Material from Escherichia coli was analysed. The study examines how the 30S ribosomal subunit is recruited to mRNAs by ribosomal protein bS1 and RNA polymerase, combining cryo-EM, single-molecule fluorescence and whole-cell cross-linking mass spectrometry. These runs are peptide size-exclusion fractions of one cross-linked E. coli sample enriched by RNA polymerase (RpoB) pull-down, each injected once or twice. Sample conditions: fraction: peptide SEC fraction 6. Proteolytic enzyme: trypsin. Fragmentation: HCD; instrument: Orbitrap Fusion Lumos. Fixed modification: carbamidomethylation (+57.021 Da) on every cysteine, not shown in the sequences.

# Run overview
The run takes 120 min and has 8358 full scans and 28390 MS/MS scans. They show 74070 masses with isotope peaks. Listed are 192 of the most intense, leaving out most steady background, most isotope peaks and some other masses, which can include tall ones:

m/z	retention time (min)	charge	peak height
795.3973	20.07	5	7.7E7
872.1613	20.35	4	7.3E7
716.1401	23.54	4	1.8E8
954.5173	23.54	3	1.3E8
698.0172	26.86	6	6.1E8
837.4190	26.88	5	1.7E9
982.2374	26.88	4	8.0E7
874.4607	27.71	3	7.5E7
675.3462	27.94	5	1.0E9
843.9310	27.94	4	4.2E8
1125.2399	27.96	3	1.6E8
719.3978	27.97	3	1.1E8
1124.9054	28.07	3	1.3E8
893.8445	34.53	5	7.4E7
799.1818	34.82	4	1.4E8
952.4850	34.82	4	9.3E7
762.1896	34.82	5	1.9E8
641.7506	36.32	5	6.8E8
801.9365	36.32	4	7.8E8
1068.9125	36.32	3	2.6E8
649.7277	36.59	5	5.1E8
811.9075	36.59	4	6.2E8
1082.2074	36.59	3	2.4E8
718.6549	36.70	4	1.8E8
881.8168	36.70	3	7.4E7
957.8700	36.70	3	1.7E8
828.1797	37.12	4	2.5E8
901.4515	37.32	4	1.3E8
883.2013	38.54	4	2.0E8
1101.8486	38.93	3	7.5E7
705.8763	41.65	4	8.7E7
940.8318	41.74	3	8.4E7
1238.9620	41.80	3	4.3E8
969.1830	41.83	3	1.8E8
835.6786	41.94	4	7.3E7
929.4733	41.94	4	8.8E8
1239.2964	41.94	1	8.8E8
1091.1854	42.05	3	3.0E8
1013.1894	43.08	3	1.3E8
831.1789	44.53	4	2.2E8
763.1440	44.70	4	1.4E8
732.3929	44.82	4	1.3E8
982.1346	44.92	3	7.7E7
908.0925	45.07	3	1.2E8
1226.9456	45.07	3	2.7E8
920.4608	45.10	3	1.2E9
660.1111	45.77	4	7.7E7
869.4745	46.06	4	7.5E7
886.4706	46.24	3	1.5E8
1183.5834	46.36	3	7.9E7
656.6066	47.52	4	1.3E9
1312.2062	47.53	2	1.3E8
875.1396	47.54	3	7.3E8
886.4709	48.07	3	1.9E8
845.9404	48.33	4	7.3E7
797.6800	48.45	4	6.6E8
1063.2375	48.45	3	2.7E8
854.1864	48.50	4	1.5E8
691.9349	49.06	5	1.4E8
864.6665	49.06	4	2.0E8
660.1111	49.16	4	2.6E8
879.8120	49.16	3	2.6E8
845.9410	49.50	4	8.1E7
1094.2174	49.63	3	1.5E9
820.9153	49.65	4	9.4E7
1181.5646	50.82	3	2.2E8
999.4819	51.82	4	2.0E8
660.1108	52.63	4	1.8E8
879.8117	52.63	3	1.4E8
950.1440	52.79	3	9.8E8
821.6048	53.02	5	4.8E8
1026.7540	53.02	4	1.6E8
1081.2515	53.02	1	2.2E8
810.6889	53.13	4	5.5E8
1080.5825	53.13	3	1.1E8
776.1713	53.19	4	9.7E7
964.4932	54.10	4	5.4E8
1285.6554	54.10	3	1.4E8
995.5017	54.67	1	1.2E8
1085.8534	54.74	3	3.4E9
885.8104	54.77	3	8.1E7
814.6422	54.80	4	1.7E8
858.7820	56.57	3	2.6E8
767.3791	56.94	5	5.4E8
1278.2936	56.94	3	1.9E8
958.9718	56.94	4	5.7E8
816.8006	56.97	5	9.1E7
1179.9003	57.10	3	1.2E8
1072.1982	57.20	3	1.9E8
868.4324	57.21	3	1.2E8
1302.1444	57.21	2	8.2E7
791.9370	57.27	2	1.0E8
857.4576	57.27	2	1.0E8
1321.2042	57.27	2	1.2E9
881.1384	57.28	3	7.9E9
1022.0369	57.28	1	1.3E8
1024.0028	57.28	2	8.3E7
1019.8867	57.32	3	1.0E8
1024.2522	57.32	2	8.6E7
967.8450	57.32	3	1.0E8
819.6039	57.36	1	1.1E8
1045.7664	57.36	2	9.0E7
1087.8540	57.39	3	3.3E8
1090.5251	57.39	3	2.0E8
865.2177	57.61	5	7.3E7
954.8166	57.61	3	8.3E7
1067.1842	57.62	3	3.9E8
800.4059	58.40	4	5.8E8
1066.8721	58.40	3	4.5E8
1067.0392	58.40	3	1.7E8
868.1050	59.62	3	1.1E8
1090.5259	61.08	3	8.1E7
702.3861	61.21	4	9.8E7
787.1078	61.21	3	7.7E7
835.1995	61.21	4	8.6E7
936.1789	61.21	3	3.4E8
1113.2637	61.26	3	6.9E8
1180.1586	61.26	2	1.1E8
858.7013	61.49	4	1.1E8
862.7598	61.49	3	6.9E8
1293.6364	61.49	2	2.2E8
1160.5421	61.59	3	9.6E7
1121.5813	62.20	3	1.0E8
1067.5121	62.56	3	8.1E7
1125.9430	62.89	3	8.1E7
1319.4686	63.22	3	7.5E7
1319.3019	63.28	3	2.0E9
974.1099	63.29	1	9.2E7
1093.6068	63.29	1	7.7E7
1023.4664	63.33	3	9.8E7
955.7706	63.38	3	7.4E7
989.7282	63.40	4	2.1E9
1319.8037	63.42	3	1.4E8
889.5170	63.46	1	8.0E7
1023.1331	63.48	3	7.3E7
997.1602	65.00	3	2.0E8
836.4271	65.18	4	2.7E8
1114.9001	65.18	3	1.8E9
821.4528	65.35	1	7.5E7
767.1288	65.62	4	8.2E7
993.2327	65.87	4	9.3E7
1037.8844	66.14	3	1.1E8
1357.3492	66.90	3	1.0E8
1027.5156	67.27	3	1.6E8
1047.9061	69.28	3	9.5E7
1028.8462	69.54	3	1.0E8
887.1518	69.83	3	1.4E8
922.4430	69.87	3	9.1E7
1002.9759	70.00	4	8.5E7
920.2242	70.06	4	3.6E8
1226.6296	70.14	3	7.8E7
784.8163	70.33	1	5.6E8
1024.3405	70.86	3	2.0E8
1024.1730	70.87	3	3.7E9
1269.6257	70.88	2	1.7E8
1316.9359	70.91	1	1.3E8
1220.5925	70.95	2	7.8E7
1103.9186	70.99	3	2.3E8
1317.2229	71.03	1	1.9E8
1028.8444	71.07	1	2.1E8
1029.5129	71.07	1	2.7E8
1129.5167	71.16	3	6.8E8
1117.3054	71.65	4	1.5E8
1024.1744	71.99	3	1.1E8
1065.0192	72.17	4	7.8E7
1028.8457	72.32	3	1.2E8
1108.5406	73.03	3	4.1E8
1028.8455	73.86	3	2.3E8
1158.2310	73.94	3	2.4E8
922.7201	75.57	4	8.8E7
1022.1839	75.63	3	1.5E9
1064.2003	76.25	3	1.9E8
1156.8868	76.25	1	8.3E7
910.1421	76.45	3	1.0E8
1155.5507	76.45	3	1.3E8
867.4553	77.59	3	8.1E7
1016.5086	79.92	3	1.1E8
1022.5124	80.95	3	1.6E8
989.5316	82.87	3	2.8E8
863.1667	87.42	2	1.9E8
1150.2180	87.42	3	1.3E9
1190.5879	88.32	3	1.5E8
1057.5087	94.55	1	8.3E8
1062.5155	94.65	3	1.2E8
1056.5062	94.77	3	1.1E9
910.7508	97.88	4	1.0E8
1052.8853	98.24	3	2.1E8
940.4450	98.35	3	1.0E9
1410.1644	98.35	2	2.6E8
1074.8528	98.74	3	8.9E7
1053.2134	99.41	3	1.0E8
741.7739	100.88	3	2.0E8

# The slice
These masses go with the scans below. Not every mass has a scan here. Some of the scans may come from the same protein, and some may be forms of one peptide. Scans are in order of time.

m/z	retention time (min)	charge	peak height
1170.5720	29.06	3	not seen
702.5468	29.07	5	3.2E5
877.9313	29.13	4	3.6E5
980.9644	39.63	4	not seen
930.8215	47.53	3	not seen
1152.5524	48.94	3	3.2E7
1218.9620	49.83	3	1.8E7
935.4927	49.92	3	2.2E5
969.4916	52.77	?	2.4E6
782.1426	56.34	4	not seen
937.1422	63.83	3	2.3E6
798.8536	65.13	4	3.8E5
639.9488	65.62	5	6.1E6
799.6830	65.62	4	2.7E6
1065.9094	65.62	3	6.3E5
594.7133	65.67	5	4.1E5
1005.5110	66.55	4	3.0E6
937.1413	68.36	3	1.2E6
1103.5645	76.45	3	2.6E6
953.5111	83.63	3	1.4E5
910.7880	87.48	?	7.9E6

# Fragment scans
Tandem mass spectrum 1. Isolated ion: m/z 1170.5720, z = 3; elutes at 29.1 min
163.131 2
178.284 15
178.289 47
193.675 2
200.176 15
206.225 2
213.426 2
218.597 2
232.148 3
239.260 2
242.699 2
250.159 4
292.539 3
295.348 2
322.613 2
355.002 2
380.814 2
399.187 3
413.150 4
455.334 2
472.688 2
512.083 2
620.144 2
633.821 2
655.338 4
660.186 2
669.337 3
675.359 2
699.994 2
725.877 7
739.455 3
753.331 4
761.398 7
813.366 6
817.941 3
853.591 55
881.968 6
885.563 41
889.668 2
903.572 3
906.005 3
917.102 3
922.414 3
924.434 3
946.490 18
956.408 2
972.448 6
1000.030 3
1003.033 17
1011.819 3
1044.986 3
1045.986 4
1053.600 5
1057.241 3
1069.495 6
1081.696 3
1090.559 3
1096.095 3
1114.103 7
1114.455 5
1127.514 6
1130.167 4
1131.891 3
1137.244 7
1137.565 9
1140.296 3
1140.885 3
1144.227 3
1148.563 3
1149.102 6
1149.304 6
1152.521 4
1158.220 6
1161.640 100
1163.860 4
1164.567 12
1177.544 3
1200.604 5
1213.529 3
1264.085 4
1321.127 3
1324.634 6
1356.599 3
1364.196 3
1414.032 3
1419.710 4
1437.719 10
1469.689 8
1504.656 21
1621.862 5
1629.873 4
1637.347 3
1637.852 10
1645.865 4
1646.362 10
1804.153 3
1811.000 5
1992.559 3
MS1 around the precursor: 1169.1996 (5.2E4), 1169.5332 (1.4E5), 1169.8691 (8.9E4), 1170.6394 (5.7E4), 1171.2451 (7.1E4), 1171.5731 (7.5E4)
Match: AYTTLRDELHHLALQELPGHVSEDCFTAER isolated at M+1 (strong)
Protein: Bifunctional glutamine synthetase adenylyltransferase/adenylyl-removing enzyme (glnE, P30870)
Ions assigned: 1504.656: y13, 946.490: b16(2+), 1003.033: b17(2+), 1164.567: precursor-NH3(3+), 761.398: b13(2+), 725.877: b12(2+), 881.968: b15(2+), 1114.455: y9, 1200.604: b10, 669.337: b11(2+), 1213.529: y10, 817.941: b14(2+)

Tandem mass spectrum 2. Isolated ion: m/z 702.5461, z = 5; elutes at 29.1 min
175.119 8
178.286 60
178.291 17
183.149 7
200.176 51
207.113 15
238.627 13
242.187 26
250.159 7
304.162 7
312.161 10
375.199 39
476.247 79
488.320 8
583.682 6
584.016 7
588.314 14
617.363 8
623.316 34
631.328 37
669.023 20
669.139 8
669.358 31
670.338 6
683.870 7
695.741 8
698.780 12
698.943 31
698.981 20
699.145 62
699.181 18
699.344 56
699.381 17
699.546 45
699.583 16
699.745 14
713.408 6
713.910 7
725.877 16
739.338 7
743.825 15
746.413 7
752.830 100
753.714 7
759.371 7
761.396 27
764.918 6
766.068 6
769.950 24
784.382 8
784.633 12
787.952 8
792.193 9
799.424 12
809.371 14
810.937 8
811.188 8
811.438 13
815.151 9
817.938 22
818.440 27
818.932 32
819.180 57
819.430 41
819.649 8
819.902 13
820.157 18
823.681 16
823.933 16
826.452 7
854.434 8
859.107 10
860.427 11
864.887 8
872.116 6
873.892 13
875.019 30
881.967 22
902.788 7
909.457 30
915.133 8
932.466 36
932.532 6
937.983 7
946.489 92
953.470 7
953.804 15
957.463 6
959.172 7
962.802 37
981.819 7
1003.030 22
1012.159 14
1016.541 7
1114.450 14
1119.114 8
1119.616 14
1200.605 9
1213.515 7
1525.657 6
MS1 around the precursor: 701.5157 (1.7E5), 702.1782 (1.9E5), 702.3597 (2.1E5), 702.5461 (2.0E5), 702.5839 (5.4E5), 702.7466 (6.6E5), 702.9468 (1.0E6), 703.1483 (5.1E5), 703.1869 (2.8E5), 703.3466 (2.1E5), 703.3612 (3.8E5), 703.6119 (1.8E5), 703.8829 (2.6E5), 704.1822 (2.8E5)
Match: AYTTLRDELHHLALQELPGHVSEDCFTAER (very strong)
Protein: Bifunctional glutamine synthetase adenylyltransferase/adenylyl-removing enzyme (glnE, P30870)
Ions assigned: 752.830: y13(2+), 946.489: b16(2+), 476.247: y4, 699.145: precursor-NH3(5+), 699.344: precursor-NH3(5+) M+1, 699.546: precursor-NH3(5+) M+2, 375.199: y3, 631.328: b16(3+), 962.802: b25(3+), 623.316: y5, 698.943: precursor-H2O(5+), 669.358: b17(3+) M+1, 909.457: b24(3+), 761.396: b13(2+), 818.440: b14(2+) M+1, 1003.030: b17(2+), 881.967: b15(2+), 817.938: b14(2+), 669.023: b17(3+), 725.877: b12(2+), 207.113: a2, 743.825: y13-H2O(2+), 699.745: precursor-NH3(5+) M+3, 809.371: y14(2+), 588.314: b15(3+), 1114.450: y9, 238.627: y4(2+), 873.892: y15(2+), 312.161: y5(2+), 1200.605: b10, 864.887: y15-H2O(2+), 175.119: y1, 937.983: b16-NH3(2+), 1213.515: y10, 304.162: y2, 766.068: b20(3+)

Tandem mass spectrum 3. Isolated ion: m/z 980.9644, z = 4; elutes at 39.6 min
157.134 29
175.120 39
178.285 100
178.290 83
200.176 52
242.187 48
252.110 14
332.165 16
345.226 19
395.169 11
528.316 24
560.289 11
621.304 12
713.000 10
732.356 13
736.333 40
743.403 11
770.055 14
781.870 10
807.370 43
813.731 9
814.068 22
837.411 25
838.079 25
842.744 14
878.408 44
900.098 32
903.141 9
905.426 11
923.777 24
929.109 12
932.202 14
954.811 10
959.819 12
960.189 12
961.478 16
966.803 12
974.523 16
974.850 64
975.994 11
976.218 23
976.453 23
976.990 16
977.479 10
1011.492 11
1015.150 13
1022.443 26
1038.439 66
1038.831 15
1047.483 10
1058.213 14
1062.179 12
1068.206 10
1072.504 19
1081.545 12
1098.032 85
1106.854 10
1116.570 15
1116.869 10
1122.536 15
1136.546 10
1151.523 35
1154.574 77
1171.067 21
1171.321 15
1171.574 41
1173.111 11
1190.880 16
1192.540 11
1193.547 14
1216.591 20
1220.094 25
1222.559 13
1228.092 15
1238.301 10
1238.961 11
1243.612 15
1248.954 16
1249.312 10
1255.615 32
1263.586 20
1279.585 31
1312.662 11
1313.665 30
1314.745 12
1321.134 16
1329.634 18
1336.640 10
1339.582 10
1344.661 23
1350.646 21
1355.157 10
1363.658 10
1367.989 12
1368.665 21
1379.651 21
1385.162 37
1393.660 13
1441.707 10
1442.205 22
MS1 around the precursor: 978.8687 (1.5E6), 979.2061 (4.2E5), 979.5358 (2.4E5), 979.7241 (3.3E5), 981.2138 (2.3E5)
Match: AMQQILSQPHRPTAVFCGGDIMAMGALCAADEM(ox)GLR isolated at M+1 (strong)
Protein: HTH-type transcriptional repressor PurR (purR, P0ACP8)
Ions assigned: 1098.032: b20(2+), 1154.574: b21(2+), 1038.439: y9, 878.408: y8, 807.370: y7, 736.333: y6, 175.120: y1, 1385.162: b26(2+), 1151.523: y10, 900.098: b25(3+), 1255.615: b23(2+), 1279.585: y12, 1220.094: b22(2+), 837.411: b23(3+), 923.777: b26(3+), 976.453: precursor-NH3(4+), 976.218: precursor-H2O(4+), 814.068: b22(3+) M+1, 1442.205: b27(2+) M+1, 345.226: y3, 1321.134: b24(2+), 961.478: b27(3+), 1116.570: b10-H2O, 770.055: b21(3+), 1222.559: y11, 732.356: b20(3+), 1062.179: b30(3+), 621.304: y5, 1192.540: b33(3+), 1441.707: b27(2+), 813.731: b22(3+)

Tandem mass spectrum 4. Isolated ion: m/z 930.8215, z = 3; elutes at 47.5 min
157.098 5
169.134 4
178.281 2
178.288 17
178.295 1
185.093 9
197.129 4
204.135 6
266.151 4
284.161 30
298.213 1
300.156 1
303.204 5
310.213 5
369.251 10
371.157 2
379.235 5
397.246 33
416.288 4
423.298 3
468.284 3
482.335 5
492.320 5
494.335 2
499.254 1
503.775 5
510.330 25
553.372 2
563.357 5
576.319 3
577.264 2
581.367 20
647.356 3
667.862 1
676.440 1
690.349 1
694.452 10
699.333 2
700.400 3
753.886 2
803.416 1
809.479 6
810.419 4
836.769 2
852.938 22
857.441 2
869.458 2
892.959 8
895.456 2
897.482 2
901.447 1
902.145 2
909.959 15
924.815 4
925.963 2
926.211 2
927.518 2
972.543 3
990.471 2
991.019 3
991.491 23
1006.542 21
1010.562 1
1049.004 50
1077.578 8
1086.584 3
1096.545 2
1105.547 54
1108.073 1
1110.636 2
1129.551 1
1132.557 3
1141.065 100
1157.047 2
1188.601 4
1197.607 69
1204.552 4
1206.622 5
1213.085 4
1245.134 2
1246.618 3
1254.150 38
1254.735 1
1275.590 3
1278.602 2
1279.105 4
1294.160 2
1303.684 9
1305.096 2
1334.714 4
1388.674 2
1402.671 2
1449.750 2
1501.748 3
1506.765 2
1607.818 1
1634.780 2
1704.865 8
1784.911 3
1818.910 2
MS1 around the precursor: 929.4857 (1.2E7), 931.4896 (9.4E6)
Match: SPVLLALDYNPTGDKEAPVYACLVGK (very strong)
Protein: Peptidase B (pepB, P58473)
Ions assigned: 1141.065: y21(2+), 1197.607: y22(2+), 1105.547: y20(2+), 1049.004: y19(2+), 1254.150: y23(2+), 397.246: b4, 284.161: b3, 510.330: b5, 991.491: y18(2+), 852.938: y16(2+), 1006.542: y9, 581.367: b6, 909.959: y17(2+), 694.452: b7, 369.251: a4, 1303.684: y24(2+), 185.093: b2, 892.959: b17(2+), 1704.865: y16, 1077.578: y10, 204.135: y2, 809.479: b8, 1206.622: y11, 503.775: y9(2+), 563.357: b6-H2O, 482.335: a5, 492.320: b5-H2O, 379.235: b4-H2O, 157.098: a2, 303.204: y3, 310.213: int. PVL, 810.419: y7, 1334.714: y12, 169.134: int. PV-CO, 266.151: b3-H2O, 924.815: precursor-H2O(3+), 197.129: int. PV, 416.288: y4, 1188.601: y11-H2O, 647.356: y6, 1784.911: b17, 1086.584: b10, 972.543: b9, 423.298: int. PVLL, 576.319: y5, 1132.557: y21-NH3(2+), 991.019: b19(2+), 1506.765: y14, 553.372: a6, 857.441: b16(2+), 869.458: y24(3+), 1818.910: y17, 1449.750: y13, 1245.134: y23-H2O(2+), 1294.160: b24(2+), 1096.545: y20-H2O(2+), 753.886: y14(2+), 494.335: int. PVLLA, 371.157: int. PTGD, 676.440: b7-H2O, 901.447: y17-NH3(2+), 499.254: int. PTGDK, 300.156: int. ALD, 667.862: y12(2+), 298.213: int. LLA, 1108.073: b21(2+), 1607.818: y15

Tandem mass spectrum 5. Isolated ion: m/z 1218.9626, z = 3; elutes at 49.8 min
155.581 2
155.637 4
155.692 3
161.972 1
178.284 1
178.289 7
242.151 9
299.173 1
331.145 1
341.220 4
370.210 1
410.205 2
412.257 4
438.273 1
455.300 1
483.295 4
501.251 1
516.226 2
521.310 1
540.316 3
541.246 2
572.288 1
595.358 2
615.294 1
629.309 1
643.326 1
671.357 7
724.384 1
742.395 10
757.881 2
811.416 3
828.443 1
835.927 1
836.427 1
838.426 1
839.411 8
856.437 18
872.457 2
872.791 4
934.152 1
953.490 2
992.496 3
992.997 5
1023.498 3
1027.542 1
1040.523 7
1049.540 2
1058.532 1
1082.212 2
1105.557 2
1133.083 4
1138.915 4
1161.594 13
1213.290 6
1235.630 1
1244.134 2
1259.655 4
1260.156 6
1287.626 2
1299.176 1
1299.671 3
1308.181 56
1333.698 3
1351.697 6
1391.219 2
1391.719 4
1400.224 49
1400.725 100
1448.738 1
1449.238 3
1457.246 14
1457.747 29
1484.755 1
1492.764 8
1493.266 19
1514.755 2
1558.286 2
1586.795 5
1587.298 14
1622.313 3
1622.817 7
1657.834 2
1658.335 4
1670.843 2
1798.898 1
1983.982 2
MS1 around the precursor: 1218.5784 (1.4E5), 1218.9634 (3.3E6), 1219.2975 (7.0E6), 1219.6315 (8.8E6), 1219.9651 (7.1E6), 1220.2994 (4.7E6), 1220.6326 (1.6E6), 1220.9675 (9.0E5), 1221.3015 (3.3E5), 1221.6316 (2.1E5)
Match: LQVAAGMANPSPPVGPALGQQGVNIMEFCKAFNAK(me3) (weak) or LQVAAGMANPSPPVGPALGQQGVNIMEFCK(me3)AFNAK (very weak)
Protein: Large ribosomal subunit protein uL11 (rplK, P0A7J9), if the peptide is right
Ions assigned (first sequence): 1400.725: y26(2+) M+1, 1308.181: y24(2+), 1400.224: y26(2+), 1457.747: y27(2+) M+1, 1493.266: y28(2+) M+1, 856.437: b9, 1457.246: y27(2+), 1587.298: y30(2+) M+1, 1161.594: y21(2+), 742.395: b8, 242.151: b2, 1492.764: y28(2+), 839.411: b9-NH3, 671.357: b7, 1040.523: b11, 1622.817: y31(2+) M+1, 1260.156: y23(2+) M+1, 1351.697: y25(2+), 1213.290: precursor-NH3(3+), 992.997: y17(2+) M+1, 1586.795: y30(2+), 1658.335: y32(2+) M+1, 483.295: b5, 1133.083: y20(2+), 341.220: b3, 1391.719: y26-NH3(2+), 412.257: b4, 1259.655: y23(2+), 992.496: y17(2+), 1299.671: y24-NH3(2+), 1023.498: b11-NH3, 1622.313: y31(2+), 1449.238: y27-NH3(2+) M+1, 540.316: b6, 1333.698: b14, 1558.286: y29(2+), 1287.626: y10, 1105.557: y32(3+), 1514.755: y12, 1657.834: y32(2+), 1983.982: y17, 757.881: y12(2+), 1670.843: y14, 1391.219: y26-H2O(2+), 953.490: b10, 1027.542: y8, 1448.738: y27-NH3(2+), 299.173: int. QVA, 370.210: int. QVAA, 331.145: int. AAGM, 1299.176: y24-H2O(2+), 836.427: y14(2+) M+1, 828.443: a9, 1798.898: y15, 724.384: b8-H2O, 455.300: a5, 838.426: b9-H2O, 835.927: y14(2+), 521.310: y4

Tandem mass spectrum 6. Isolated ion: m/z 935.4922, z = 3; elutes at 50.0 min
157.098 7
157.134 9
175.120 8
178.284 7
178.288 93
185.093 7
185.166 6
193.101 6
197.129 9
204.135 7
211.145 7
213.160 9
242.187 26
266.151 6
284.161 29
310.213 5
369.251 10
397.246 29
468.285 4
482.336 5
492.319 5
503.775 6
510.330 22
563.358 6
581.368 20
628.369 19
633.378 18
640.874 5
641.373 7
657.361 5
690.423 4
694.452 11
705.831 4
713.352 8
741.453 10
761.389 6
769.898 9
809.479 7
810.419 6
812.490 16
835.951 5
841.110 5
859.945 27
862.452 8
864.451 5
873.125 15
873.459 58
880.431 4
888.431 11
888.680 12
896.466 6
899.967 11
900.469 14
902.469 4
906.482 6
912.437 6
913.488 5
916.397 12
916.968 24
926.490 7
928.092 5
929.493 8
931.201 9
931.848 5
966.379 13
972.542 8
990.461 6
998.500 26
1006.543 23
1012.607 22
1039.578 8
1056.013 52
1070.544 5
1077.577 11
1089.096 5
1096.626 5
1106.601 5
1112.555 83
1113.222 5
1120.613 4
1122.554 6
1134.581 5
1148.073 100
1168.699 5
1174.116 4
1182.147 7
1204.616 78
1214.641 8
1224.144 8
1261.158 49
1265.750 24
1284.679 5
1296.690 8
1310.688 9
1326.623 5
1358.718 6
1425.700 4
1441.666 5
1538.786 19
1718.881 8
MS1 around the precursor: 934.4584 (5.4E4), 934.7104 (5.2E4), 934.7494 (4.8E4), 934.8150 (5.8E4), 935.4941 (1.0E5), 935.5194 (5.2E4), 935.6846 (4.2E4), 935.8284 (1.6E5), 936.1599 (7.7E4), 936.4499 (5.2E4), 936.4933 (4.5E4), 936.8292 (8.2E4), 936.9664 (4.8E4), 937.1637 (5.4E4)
Match: none found

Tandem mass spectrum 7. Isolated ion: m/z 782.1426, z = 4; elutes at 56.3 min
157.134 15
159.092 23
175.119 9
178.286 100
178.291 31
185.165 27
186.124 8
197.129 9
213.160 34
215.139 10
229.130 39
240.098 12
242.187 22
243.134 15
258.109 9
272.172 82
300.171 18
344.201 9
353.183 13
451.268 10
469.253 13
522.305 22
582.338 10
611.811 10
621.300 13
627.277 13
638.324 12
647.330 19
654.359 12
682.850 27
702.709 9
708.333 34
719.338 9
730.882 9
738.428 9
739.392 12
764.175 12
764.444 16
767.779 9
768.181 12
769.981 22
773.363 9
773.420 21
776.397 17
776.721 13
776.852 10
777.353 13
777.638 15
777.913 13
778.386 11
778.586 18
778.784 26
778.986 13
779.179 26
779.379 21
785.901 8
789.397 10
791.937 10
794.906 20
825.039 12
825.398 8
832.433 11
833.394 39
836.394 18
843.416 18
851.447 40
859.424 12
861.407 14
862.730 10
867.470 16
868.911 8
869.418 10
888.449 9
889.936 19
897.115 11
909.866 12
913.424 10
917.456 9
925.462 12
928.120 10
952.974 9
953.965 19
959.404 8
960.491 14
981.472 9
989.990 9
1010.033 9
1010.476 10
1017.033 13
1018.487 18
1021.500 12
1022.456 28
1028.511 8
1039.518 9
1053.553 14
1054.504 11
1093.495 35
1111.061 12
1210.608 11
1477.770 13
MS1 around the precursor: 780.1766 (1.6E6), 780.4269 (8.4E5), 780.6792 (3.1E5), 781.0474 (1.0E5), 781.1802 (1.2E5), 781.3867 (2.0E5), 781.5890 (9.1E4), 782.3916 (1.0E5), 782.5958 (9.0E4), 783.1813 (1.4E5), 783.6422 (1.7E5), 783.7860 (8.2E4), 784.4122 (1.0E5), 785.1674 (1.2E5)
Match: IVMPPKPDENTAALWQQLADAQSSFDPR (very strong)
Protein: Curved DNA-binding protein (cbpA, P36659)
Ions assigned: 272.172: y2, 1093.495: y10, 708.333: y6, 213.160: b2, 1022.456: y9, 682.850: b13(2+), 185.165: a2, 159.092: imm W, 647.330: b12(2+), 836.394: y7, 777.638: precursor-H2O(4+), 960.491: b17(2+), 1017.033: b18(2+), 1477.770: b14, 621.300: y5, 638.324: b12-H2O(2+), 739.392: b14(2+), 832.433: b15(2+), 611.811: b11(2+), 928.120: y25(3+), 730.882: b14-NH3(2+), 258.109: int. ADA, 344.201: b3, 175.119: y1

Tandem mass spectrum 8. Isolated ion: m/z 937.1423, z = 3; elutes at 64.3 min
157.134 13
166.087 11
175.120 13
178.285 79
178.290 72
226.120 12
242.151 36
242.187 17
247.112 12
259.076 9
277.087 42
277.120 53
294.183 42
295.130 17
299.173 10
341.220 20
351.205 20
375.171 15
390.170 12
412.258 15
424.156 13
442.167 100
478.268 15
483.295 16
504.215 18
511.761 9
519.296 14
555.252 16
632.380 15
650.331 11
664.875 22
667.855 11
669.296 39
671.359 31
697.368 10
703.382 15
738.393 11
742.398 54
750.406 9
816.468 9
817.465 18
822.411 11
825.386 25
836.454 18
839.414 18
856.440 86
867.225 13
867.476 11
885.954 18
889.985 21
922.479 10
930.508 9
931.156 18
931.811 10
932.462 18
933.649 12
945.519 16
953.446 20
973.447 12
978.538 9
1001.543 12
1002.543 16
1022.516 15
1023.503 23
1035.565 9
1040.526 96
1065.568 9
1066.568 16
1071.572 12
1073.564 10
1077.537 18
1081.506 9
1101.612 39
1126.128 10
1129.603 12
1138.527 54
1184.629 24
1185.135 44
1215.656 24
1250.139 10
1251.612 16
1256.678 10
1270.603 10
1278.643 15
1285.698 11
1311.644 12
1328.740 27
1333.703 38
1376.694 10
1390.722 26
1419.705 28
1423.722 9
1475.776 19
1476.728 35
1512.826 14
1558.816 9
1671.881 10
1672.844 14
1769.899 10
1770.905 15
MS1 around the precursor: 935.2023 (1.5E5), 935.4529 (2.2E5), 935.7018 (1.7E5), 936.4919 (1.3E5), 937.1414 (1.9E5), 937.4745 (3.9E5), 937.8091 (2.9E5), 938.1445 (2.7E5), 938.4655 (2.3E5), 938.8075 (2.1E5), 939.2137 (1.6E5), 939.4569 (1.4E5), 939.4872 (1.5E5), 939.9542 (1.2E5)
Match: LQVAAGMANPSPPVGPALGQQGVNIM(ox)EF (very strong)
Protein: Large ribosomal subunit protein uL11 (rplK, P0A7J9)
Ions assigned: 442.167: y3, 1040.526: b11, 856.440: b9, 742.398: b8, 1138.527: y10, 277.120: y2-H2O, 294.183: int. PPV, 277.087: int. M(ox)E, 669.296: y5, 1333.703: b14, 242.151: b2, 1476.728: y14, 671.359: b7, 1419.705: y13, 1390.722: b15, 825.386: y7, 1023.503: b11-NH3, 953.446: y8, 341.220: b3, 351.205: int. PPVG, 839.414: b9-NH3, 504.215: int. NIM(ox)E, 295.130: y2, 1251.612: y11, 483.295: b5, 555.252: y4, 1022.516: b11-H2O, 375.171: int. NIM(ox), 1770.905: y17 M+1, 412.258: b4, 478.268: int. PSPPV, 1672.844: y16, 519.296: int. PPVGPA, 424.156: y3-H2O, 226.120: int. GPA, 390.170: int. IM(ox)E, 166.087: y1, 299.173: int. QVA, 1769.899: y17, 1558.816: b17, 1081.506: y9, 259.076: int. M(ox)E-H2O

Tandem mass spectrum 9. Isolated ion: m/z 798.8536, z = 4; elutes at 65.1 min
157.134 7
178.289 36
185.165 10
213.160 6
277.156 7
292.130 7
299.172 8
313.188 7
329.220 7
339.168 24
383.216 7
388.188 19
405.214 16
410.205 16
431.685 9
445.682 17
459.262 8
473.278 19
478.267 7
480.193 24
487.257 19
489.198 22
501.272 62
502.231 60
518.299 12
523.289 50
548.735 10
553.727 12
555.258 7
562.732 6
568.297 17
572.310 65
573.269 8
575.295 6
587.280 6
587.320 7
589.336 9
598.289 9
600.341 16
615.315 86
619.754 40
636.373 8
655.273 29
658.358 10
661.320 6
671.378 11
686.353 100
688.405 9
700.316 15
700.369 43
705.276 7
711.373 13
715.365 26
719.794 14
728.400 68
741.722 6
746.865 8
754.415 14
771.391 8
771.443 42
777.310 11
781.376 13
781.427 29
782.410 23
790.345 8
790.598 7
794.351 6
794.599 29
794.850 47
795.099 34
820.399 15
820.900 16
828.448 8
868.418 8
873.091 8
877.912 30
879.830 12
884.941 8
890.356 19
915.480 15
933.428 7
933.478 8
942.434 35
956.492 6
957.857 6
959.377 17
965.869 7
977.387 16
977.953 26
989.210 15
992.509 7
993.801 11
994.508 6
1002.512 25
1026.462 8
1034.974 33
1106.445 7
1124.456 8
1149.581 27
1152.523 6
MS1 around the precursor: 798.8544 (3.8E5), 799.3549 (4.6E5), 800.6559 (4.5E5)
Match: (pyro)-QFHHGDGQSFNAEDFDDIFSSIFGQHAR (very strong)
Protein: Curved DNA-binding protein (cbpA, P36659)
Ions assigned: 794.850: precursor-NH3(4+) M+1, 619.754: b11(2+), 942.434: y16(2+), 795.099: precursor-NH3(4+) M+2, 1034.974: y18(2+), 877.912: y15(2+), 794.599: precursor-NH3(4+), 655.273: b12(2+), 1149.581: y10, 977.953: y17(2+), 715.365: y6, 1002.512: y9, 480.193: b13(3+), 489.198: b9(2+), 890.356: b8, 959.377: b9-H2O, 568.297: y5, 445.682: b8(2+), 820.900: y14(2+) M+1, 977.387: b9, 405.214: int. SIFG, 915.480: y8, 820.399: y14(2+), 719.794: b13(2+), 553.727: b10-H2O(2+), 777.310: b14(2+), 1124.456: b10, 1026.462: y18-NH3(2+), 828.448: y7, 746.865: y13(2+), 965.869: b17(2+), 1106.445: b10-H2O, 933.428: y16-H2O(2+), 383.216: y3, 705.276: b6, 575.295: y10(2+), 562.732: b10(2+), 794.351: precursor-H2O(4+)

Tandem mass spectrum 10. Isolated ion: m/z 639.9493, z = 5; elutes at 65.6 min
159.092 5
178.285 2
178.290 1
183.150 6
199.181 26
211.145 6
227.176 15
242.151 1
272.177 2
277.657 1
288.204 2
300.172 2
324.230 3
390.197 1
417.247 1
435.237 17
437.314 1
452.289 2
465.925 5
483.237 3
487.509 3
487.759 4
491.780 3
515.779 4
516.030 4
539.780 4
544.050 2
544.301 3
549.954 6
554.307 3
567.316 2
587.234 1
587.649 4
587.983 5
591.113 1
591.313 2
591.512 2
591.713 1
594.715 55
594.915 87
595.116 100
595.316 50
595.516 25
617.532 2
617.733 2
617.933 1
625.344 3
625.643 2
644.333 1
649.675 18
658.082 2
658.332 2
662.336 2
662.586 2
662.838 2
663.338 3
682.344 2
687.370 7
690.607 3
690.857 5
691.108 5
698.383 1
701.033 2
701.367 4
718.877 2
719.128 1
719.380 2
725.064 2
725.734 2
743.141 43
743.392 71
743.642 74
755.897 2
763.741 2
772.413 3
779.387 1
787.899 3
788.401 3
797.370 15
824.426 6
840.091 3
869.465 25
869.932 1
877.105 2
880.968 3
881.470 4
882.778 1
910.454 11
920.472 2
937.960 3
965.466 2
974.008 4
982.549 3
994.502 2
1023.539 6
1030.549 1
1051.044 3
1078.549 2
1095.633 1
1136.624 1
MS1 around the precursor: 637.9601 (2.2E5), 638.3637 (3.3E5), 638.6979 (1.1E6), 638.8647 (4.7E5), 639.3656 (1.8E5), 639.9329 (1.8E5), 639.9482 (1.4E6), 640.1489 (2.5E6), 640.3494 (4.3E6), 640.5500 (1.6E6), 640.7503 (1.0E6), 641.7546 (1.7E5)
Match: LLPLLQDDDIIWIHDYHLLPFAHELR (very strong)
Protein: Trehalose-6-phosphate synthase (otsA, Q8XCE7)
Ions assigned: 595.116: y24(5+) M+2, 594.915: y24(5+) M+1, 594.715: y24(5+), 595.316: y24(5+) M+3, 199.181: a2, 869.465: y7, 649.675: y15(3+), 435.237: y7(2+), 227.176: b2, 687.370: y16(3+), 824.426: y13(2+), 549.954: y13(3+), 1023.539: b9, 587.983: y14(3+) M+1, 159.092: imm W, 465.925: y11(3+), 587.649: y14(3+), 974.008: y15(2+), 881.470: b22(3+), 701.367: b17(3+) M+1, 982.549: y8, 1051.044: b17(2+), 324.230: b3, 840.091: y20(3+), 625.344: y5, 880.968: y14(2+), 491.780: y8(2+), 772.413: y6, 554.307: y4, 452.289: int. PLLQ, 701.033: b17(3+), 920.472: y22(3+), 288.204: y2, 755.897: y12(2+), 682.344: int. PLLQDD, 567.316: int. PLLQD, 725.064: y17(3+), 1095.633: y9, 698.383: y11(2+), 417.247: y3, 1030.549: y16(2+), 882.778: y21(3+), 1136.624: b10, 437.314: b4, 277.657: y4(2+)

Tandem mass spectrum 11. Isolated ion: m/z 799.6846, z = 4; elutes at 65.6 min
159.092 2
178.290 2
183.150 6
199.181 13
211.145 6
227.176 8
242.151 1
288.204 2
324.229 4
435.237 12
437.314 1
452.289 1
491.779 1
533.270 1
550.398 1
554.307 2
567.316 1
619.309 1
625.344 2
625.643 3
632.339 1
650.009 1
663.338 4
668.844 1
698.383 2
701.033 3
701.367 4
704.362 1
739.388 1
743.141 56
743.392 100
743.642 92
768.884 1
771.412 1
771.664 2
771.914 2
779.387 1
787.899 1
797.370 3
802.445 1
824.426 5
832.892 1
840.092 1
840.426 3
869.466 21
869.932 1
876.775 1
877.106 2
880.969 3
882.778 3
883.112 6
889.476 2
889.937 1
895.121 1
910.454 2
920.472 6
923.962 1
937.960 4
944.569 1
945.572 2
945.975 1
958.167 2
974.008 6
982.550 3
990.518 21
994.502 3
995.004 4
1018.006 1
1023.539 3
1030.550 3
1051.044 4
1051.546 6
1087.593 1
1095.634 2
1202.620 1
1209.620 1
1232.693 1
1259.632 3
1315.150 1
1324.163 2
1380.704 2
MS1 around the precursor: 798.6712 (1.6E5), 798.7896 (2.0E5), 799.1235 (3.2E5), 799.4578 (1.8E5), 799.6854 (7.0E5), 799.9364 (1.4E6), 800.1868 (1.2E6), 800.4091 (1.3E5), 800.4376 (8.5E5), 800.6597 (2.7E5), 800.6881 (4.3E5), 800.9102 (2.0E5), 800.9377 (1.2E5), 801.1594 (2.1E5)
The same neutral mass as scan 10, at another charge and at about the same time. The peaks in common include that scan's y11(2+), y13(2+), y14(2+), y15(2+), y16(2+), y20(3+), y21(3+) and y22(3+).
Match: LLPLLQDDDIIWIHDYHLLPFAHELR (very strong)
Protein: Trehalose-6-phosphate synthase (otsA, Q8XCE7)
Ions assigned: 743.392: y24(4+) M+1, 743.642: y24(4+) M+2, 743.141: y24(4+), 990.518: y24(3+), 869.466: y7, 199.181: a2, 435.237: y7(2+), 227.176: b2, 1051.546: b17(2+) M+1, 920.472: y22(3+), 883.112: y21(3+) M+1, 974.008: y15(2+), 824.426: y13(2+), 701.367: b17(3+) M+1, 1051.044: b17(2+), 324.229: b3, 982.550: y8, 701.033: b17(3+), 1030.550: y16(2+), 840.426: y20(3+) M+1, 1259.632: y20(2+), 1023.539: b9, 882.778: y21(3+), 880.969: y14(2+), 288.204: y2, 771.914: y25(4+) M+2, 625.344: y5, 771.664: y25(4+) M+1, 159.092: imm W, 1095.634: y9, 554.307: y4, 698.383: y11(2+), 958.167: y23(3+), 437.314: b4, 840.092: y20(3+), 452.289: int. PLLQ, 550.398: b5, 491.779: y8(2+), 567.316: int. PLLQD, 1232.693: y10, 771.412: y25(4+), 1315.150: y21-NH3(2+)

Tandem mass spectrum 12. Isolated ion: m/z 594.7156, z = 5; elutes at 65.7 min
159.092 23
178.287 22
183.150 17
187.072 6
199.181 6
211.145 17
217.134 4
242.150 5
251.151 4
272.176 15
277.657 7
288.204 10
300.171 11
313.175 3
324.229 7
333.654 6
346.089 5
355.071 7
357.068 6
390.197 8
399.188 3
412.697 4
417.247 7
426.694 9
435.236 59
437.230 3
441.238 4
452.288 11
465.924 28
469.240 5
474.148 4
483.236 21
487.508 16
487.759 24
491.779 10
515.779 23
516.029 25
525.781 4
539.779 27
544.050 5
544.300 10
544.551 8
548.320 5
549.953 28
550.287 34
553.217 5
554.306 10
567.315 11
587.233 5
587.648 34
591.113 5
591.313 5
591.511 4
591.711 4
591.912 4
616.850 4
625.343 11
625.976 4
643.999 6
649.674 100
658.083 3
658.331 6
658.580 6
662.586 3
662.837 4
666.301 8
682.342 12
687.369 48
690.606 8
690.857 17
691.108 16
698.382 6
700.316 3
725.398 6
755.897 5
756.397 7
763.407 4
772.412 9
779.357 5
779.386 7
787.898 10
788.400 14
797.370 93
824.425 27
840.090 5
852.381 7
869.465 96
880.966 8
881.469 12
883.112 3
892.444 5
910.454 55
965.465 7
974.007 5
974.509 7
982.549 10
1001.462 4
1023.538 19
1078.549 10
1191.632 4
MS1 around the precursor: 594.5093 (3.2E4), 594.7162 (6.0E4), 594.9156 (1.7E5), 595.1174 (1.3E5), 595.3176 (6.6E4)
Against scan 11, the neutral mass is about 226.17 Da lighter. Recurring here: scan 11's y7(2+), y8, y8(2+), y11(2+), y13(2+), y14(2+), y15(2+) and y20(3+). Shifted by that mass: scan 11's b4 to 211.145 (b2 here), b5 to 324.229 (b3 here), b9 to 797.370 (b7 here).
Match: PLLQDDDIIWIHDYHLLPFAHELR (very strong)
Protein: Trehalose-6-phosphate synthase (otsA, Q8XCE7)
Ions assigned: 649.674: y15(3+), 869.465: y7, 797.370: b7, 435.236: y7(2+), 910.454: b8, 687.369: y16(3+), 587.648: y14(3+), 550.287: b5-NH3, 549.953: y13(3+), 465.924: y11(3+), 824.425: y13(2+), 159.092: imm W, 1023.538: b9, 183.150: a2, 211.145: b2, 272.176: int. IW-CO, 788.400: b13(2+) M+1, 682.342: b6, 881.469: y14(2+) M+1, 452.288: b4, 300.171: int. IW, 567.315: b5, 625.343: y5, 288.204: y2, 554.306: y4, 491.779: y8(2+), 982.549: y8, 787.898: b13(2+), 772.412: y6, 880.966: y14(2+), 756.397: y12(2+) M+1, 324.229: b3, 974.509: y15(2+) M+1, 779.386: b13-NH3(2+), 417.247: y3, 277.657: y4(2+), 698.382: y11(2+), 840.090: y20(3+), 755.897: y12(2+), 548.320: y9(2+), 242.150: int. LQ, 591.313: precursor-NH3(5+), 892.444: b8-H2O, 974.007: y15(2+), 553.217: int. HDYH, 779.357: b7-H2O, 591.113: precursor-H2O(5+), 346.089: int. DDD, 591.711: precursor-NH3(5+) M+2, 474.148: int. QDDD, 763.407: y18(3+), 591.511: precursor-NH3(5+) M+1, 591.912: precursor-NH3(5+) M+3, 251.151: int. IH, 616.850: y10(2+), 313.175: y5(2+), 437.230: int. WIH

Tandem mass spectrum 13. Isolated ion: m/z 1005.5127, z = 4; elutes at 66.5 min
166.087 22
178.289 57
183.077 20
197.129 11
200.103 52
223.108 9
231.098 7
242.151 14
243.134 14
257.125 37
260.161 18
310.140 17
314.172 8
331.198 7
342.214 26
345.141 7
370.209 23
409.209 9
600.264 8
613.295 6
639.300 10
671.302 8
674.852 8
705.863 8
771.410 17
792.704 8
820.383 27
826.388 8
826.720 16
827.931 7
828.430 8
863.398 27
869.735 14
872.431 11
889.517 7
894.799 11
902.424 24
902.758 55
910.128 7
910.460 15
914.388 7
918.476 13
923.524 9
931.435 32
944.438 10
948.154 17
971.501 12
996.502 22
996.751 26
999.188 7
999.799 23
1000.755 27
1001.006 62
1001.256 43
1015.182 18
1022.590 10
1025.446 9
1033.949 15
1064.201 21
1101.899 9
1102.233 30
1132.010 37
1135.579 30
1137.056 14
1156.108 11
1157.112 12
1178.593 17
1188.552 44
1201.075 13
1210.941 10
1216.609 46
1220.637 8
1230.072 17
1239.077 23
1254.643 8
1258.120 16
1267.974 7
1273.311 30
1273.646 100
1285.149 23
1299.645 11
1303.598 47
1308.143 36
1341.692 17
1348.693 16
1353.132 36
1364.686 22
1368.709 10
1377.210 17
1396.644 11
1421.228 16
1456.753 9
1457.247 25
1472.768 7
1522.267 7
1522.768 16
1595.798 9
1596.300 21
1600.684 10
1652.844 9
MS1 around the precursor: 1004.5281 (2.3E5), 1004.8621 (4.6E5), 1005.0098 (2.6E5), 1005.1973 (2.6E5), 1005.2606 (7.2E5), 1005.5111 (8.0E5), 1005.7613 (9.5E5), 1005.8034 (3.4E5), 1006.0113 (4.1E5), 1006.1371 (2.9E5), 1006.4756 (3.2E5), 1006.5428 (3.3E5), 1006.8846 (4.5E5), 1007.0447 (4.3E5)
Match: none found

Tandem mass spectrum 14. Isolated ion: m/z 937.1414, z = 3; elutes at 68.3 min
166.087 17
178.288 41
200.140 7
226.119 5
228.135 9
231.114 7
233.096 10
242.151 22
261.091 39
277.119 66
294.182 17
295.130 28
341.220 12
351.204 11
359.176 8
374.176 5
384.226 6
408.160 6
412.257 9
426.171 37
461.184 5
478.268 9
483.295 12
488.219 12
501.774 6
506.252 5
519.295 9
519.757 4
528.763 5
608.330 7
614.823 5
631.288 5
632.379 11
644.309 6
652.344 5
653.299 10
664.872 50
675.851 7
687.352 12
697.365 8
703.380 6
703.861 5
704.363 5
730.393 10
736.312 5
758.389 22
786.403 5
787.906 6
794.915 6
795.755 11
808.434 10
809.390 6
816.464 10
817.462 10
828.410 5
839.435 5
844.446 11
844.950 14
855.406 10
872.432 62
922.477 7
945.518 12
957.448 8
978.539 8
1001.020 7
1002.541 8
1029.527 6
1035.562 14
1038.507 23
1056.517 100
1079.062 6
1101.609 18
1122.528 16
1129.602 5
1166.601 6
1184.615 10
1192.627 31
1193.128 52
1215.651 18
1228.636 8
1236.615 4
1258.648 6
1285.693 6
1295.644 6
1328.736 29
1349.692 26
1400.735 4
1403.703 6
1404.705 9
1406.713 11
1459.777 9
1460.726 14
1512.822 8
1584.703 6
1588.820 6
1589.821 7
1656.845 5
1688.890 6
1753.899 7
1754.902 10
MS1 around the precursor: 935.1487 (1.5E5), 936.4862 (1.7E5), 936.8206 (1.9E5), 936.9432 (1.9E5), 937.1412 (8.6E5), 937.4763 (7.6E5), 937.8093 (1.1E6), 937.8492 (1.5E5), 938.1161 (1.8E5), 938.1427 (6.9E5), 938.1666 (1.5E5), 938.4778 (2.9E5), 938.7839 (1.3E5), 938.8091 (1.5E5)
The same precursor as scan 8, but 4 min later. A modification may sit on another residue here, which would move the fragments between the two sites. The peaks in common include that scan's b2, b3, b4, b5, y1 and y2.
Match: LQVAAGM(ox)ANPSPPVGPALGQQGVNIMEF (very strong)
Protein: Large ribosomal subunit protein uL11 (rplK, P0A7J9)
Ions assigned: 1056.517: b11, 277.119: y2-H2O, 872.432: b9, 261.091: int. ME, 426.171: y3, 295.130: y2, 1349.692: b14, 1038.507: b11-H2O, 242.151: b2, 758.389: b8, 166.087: y1, 294.182: int. PPV, 1122.528: y10, 1460.726: y14, 488.219: int. NIME, 341.220: b3, 687.352: b7, 483.295: b5, 1406.713: b15, 351.204: int. PPVG, 855.406: b9-NH3, 730.393: a8, 653.299: y5, 808.434: b9-CH4SO, 1754.902: y17 M+1, 233.096: int. ME-CO, 478.268: int. PSPPV, 412.257: b4, 519.295: int. PPVGPA, 1404.705: y13 M+1, 228.135: int. QV, 359.176: int. NIM, 1753.899: y17, 200.140: int. QV-CO, 1403.703: y13, 384.226: int. GVNI, 809.390: y7, 1285.693: b14-CH4SO, 408.160: y3-H2O, 374.176: int. IME, 226.119: int. GPA, 1656.845: y16

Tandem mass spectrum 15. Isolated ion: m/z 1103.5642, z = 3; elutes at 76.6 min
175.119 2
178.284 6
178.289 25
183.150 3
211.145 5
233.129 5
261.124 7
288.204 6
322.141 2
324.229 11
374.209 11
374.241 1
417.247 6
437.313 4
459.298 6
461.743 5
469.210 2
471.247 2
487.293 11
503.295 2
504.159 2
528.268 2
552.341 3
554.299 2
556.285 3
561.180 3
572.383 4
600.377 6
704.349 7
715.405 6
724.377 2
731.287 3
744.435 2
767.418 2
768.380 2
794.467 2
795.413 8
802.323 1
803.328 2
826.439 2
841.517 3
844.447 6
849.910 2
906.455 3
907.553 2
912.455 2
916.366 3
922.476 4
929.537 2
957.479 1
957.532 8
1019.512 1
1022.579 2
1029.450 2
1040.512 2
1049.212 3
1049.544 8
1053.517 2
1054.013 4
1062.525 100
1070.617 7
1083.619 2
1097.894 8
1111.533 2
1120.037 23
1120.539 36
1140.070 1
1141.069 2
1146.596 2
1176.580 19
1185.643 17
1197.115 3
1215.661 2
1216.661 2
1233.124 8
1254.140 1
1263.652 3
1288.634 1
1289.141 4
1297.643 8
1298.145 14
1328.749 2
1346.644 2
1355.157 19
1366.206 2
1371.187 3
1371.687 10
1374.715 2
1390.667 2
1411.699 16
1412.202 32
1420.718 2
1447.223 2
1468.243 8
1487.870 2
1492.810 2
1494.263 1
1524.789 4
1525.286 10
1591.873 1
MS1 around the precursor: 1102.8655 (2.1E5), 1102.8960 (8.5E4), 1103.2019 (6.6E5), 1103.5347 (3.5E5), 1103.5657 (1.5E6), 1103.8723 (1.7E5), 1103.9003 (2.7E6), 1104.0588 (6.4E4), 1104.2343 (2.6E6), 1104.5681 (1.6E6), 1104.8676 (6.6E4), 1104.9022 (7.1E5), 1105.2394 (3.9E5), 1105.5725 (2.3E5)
Match: YPLLLDELLDPNTLYQPTATDAYRDELR (very strong)
Protein: Bifunctional glutamine synthetase adenylyltransferase/adenylyl-removing enzyme (glnE, P30870)
Ions assigned: 1062.525: y18(2+), 1120.539: y9-H2O, 1412.202: y24(2+) M+1, 1120.037: y19(2+), 1355.157: y23(2+), 1176.580: y20(2+), 1185.643: b10, 1411.699: y24(2+), 1298.145: y22(2+) M+1, 374.209: b3, 324.229: int. PLL, 487.293: b4, 1525.286: y26(2+) M+1, 1233.124: y21(2+), 1468.243: y25(2+), 1049.544: y27(3+) M+1, 1097.894: precursor-NH3(3+), 957.532: b8, 1297.643: y22(2+), 261.124: b2, 704.349: y12(2+), 1070.617: b9, 600.377: b5, 844.447: b7, 288.204: y2, 417.247: y3, 715.405: b6, 459.298: a4, 461.743: y7(2+), 211.145: int. PL, 233.129: a2, 1524.789: y26(2+), 1054.013: y18-NH3(2+), 572.383: a5, 922.476: y7, 1289.141: y22-NH3(2+), 437.313: int. PLLL, 906.455: y15(2+), 552.341: int. PLLLD, 1049.212: y27(3+), 183.150: int. PL-CO, 175.119: y1, 768.380: y13(2+), 849.910: y14(2+), 929.537: a8, 1111.533: y19-NH3(2+), 1346.644: y23-NH3(2+), 471.247: int. LLDE, 1390.667: y12-NH3, 1053.517: y18-H2O(2+), 826.439: b7-H2O, 1288.634: y22-H2O(2+)
Likely co-fragmented peptide: GIEEVGPNNVPYIVATITSNSAGGQPVSLANLK, 3+, precursor 1103.92. Ions: 374.241: y3, 528.268: b5, 841.517: y8, 1083.619: y11

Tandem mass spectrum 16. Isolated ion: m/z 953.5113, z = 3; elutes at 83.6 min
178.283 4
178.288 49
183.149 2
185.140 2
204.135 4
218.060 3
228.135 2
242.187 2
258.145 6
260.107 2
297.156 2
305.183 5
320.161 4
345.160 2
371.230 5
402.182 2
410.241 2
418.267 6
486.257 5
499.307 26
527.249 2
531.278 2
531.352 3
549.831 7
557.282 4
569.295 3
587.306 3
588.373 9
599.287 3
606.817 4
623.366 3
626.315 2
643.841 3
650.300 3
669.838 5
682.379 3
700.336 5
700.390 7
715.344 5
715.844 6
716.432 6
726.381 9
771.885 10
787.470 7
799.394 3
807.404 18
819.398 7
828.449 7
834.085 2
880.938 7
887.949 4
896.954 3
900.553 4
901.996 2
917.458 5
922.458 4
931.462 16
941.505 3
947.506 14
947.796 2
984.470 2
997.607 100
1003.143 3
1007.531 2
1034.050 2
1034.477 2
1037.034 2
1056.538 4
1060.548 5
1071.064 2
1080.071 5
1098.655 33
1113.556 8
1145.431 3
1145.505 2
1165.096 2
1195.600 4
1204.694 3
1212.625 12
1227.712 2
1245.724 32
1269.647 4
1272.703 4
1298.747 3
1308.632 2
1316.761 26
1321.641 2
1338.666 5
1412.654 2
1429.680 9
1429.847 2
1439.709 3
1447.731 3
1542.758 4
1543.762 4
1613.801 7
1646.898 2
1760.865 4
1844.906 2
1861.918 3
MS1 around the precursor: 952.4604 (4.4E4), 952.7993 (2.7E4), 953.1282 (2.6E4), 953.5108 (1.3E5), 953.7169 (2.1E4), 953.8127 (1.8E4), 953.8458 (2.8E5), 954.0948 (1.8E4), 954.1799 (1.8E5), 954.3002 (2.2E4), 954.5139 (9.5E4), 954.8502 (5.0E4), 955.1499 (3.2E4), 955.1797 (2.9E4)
Match: SGLLDTLQNNGVGCIAFTPLAQGLLTGK (very strong)
Protein: L-glyceraldehyde 3-phosphate reductase (gpr, Q8X529)
Ions assigned: 997.607: y10, 1098.655: y11, 1245.724: y12, 499.307: y10(2+), 1316.761: y13, 947.506: precursor-H2O(3+), 1212.625: b12, 1429.680: b14, 588.373: y6, 1113.556: b11, 1613.801: b16, 828.449: b8, 787.470: y8, 700.390: b7, 549.831: y11(2+), 258.145: b3, 716.432: y7, 418.267: y4, 371.230: b4, 305.183: y3, 1080.071: y21(2+), 486.257: b5, 1195.600: b12-NH3, 1056.538: b10, 1269.647: b13, 204.135: y2, 1760.865: b17, 1543.762: b15 M+1, 320.161: int. AFT, 900.553: y9, 1542.758: b15, 587.306: b6, 682.379: b7-H2O, 569.295: b6-H2O, 1861.918: b18, 623.366: y12(2+), 531.352: y5, 218.060: int. GC, 1298.747: y13-H2O, 345.160: int. CIA, 402.182: int. GCIA, 410.241: int. PLAQ, 1646.898: y16, 1429.847: y14, 901.996: y18(2+), 1412.654: b14-NH3, 1071.064: y21-H2O(2+), 1844.906: b18-NH3, 1227.712: y12-H2O, 1007.531: y20-NH3(2+)

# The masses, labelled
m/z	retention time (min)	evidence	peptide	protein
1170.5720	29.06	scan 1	AYTTLRDELHHLALQELPGHVSEDCFTAER isolated at M+1	glnE
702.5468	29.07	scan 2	AYTTLRDELHHLALQELPGHVSEDCFTAER	glnE
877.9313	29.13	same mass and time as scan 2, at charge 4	AYTTLRDELHHLALQELPGHVSEDCFTAER	glnE
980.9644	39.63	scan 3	AMQQILSQPHRPTAVFCGGDIMAMGALCAADEM(ox)GLR isolated at M+1	purR
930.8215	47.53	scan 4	SPVLLALDYNPTGDKEAPVYACLVGK	pepB
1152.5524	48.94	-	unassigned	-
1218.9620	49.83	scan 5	LQVAAGMANPSPPVGPALGQQGVNIMEFCKAFNAK(me3) (only a guess)	rplK, if the peptide is right
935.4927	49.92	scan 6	unassigned	-
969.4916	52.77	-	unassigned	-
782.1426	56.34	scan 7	IVMPPKPDENTAALWQQLADAQSSFDPR	cbpA
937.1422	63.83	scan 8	LQVAAGMANPSPPVGPALGQQGVNIM(ox)EF	rplK
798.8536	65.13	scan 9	(pyro)-QFHHGDGQSFNAEDFDDIFSSIFGQHAR	cbpA
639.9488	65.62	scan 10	LLPLLQDDDIIWIHDYHLLPFAHELR	otsA
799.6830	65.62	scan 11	LLPLLQDDDIIWIHDYHLLPFAHELR	otsA
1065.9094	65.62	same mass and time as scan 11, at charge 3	LLPLLQDDDIIWIHDYHLLPFAHELR	otsA
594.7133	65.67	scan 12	PLLQDDDIIWIHDYHLLPFAHELR	otsA
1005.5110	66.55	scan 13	unassigned	-
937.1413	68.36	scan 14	LQVAAGM(ox)ANPSPPVGPALGQQGVNIMEF	rplK
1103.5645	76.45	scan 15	YPLLLDELLDPNTLYQPTATDAYRDELR	glnE
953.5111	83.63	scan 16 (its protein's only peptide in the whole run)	SGLLDTLQNNGVGCIAFTPLAQGLLTGK	gpr (rests on one peptide)
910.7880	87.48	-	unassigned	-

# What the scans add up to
- Scans 1, 2 and 15: 2 peptides of Bifunctional glutamine synthetase adenylyltransferase/adenylyl-removing enzyme (glnE, P30870). These scans cover residues 572-599 and 903-932 of its 946 residues.
- Scans 7 and 9: 2 peptides of Curved DNA-binding protein (cbpA, P36659). These scans cover residues 80-107 and 273-300 of its 306 residues.
- Scans 10, 11 and 12: 2 peptides of Trehalose-6-phosphate synthase (otsA, Q8XCE7). These scans cover residues 117-142 of its 474 residues.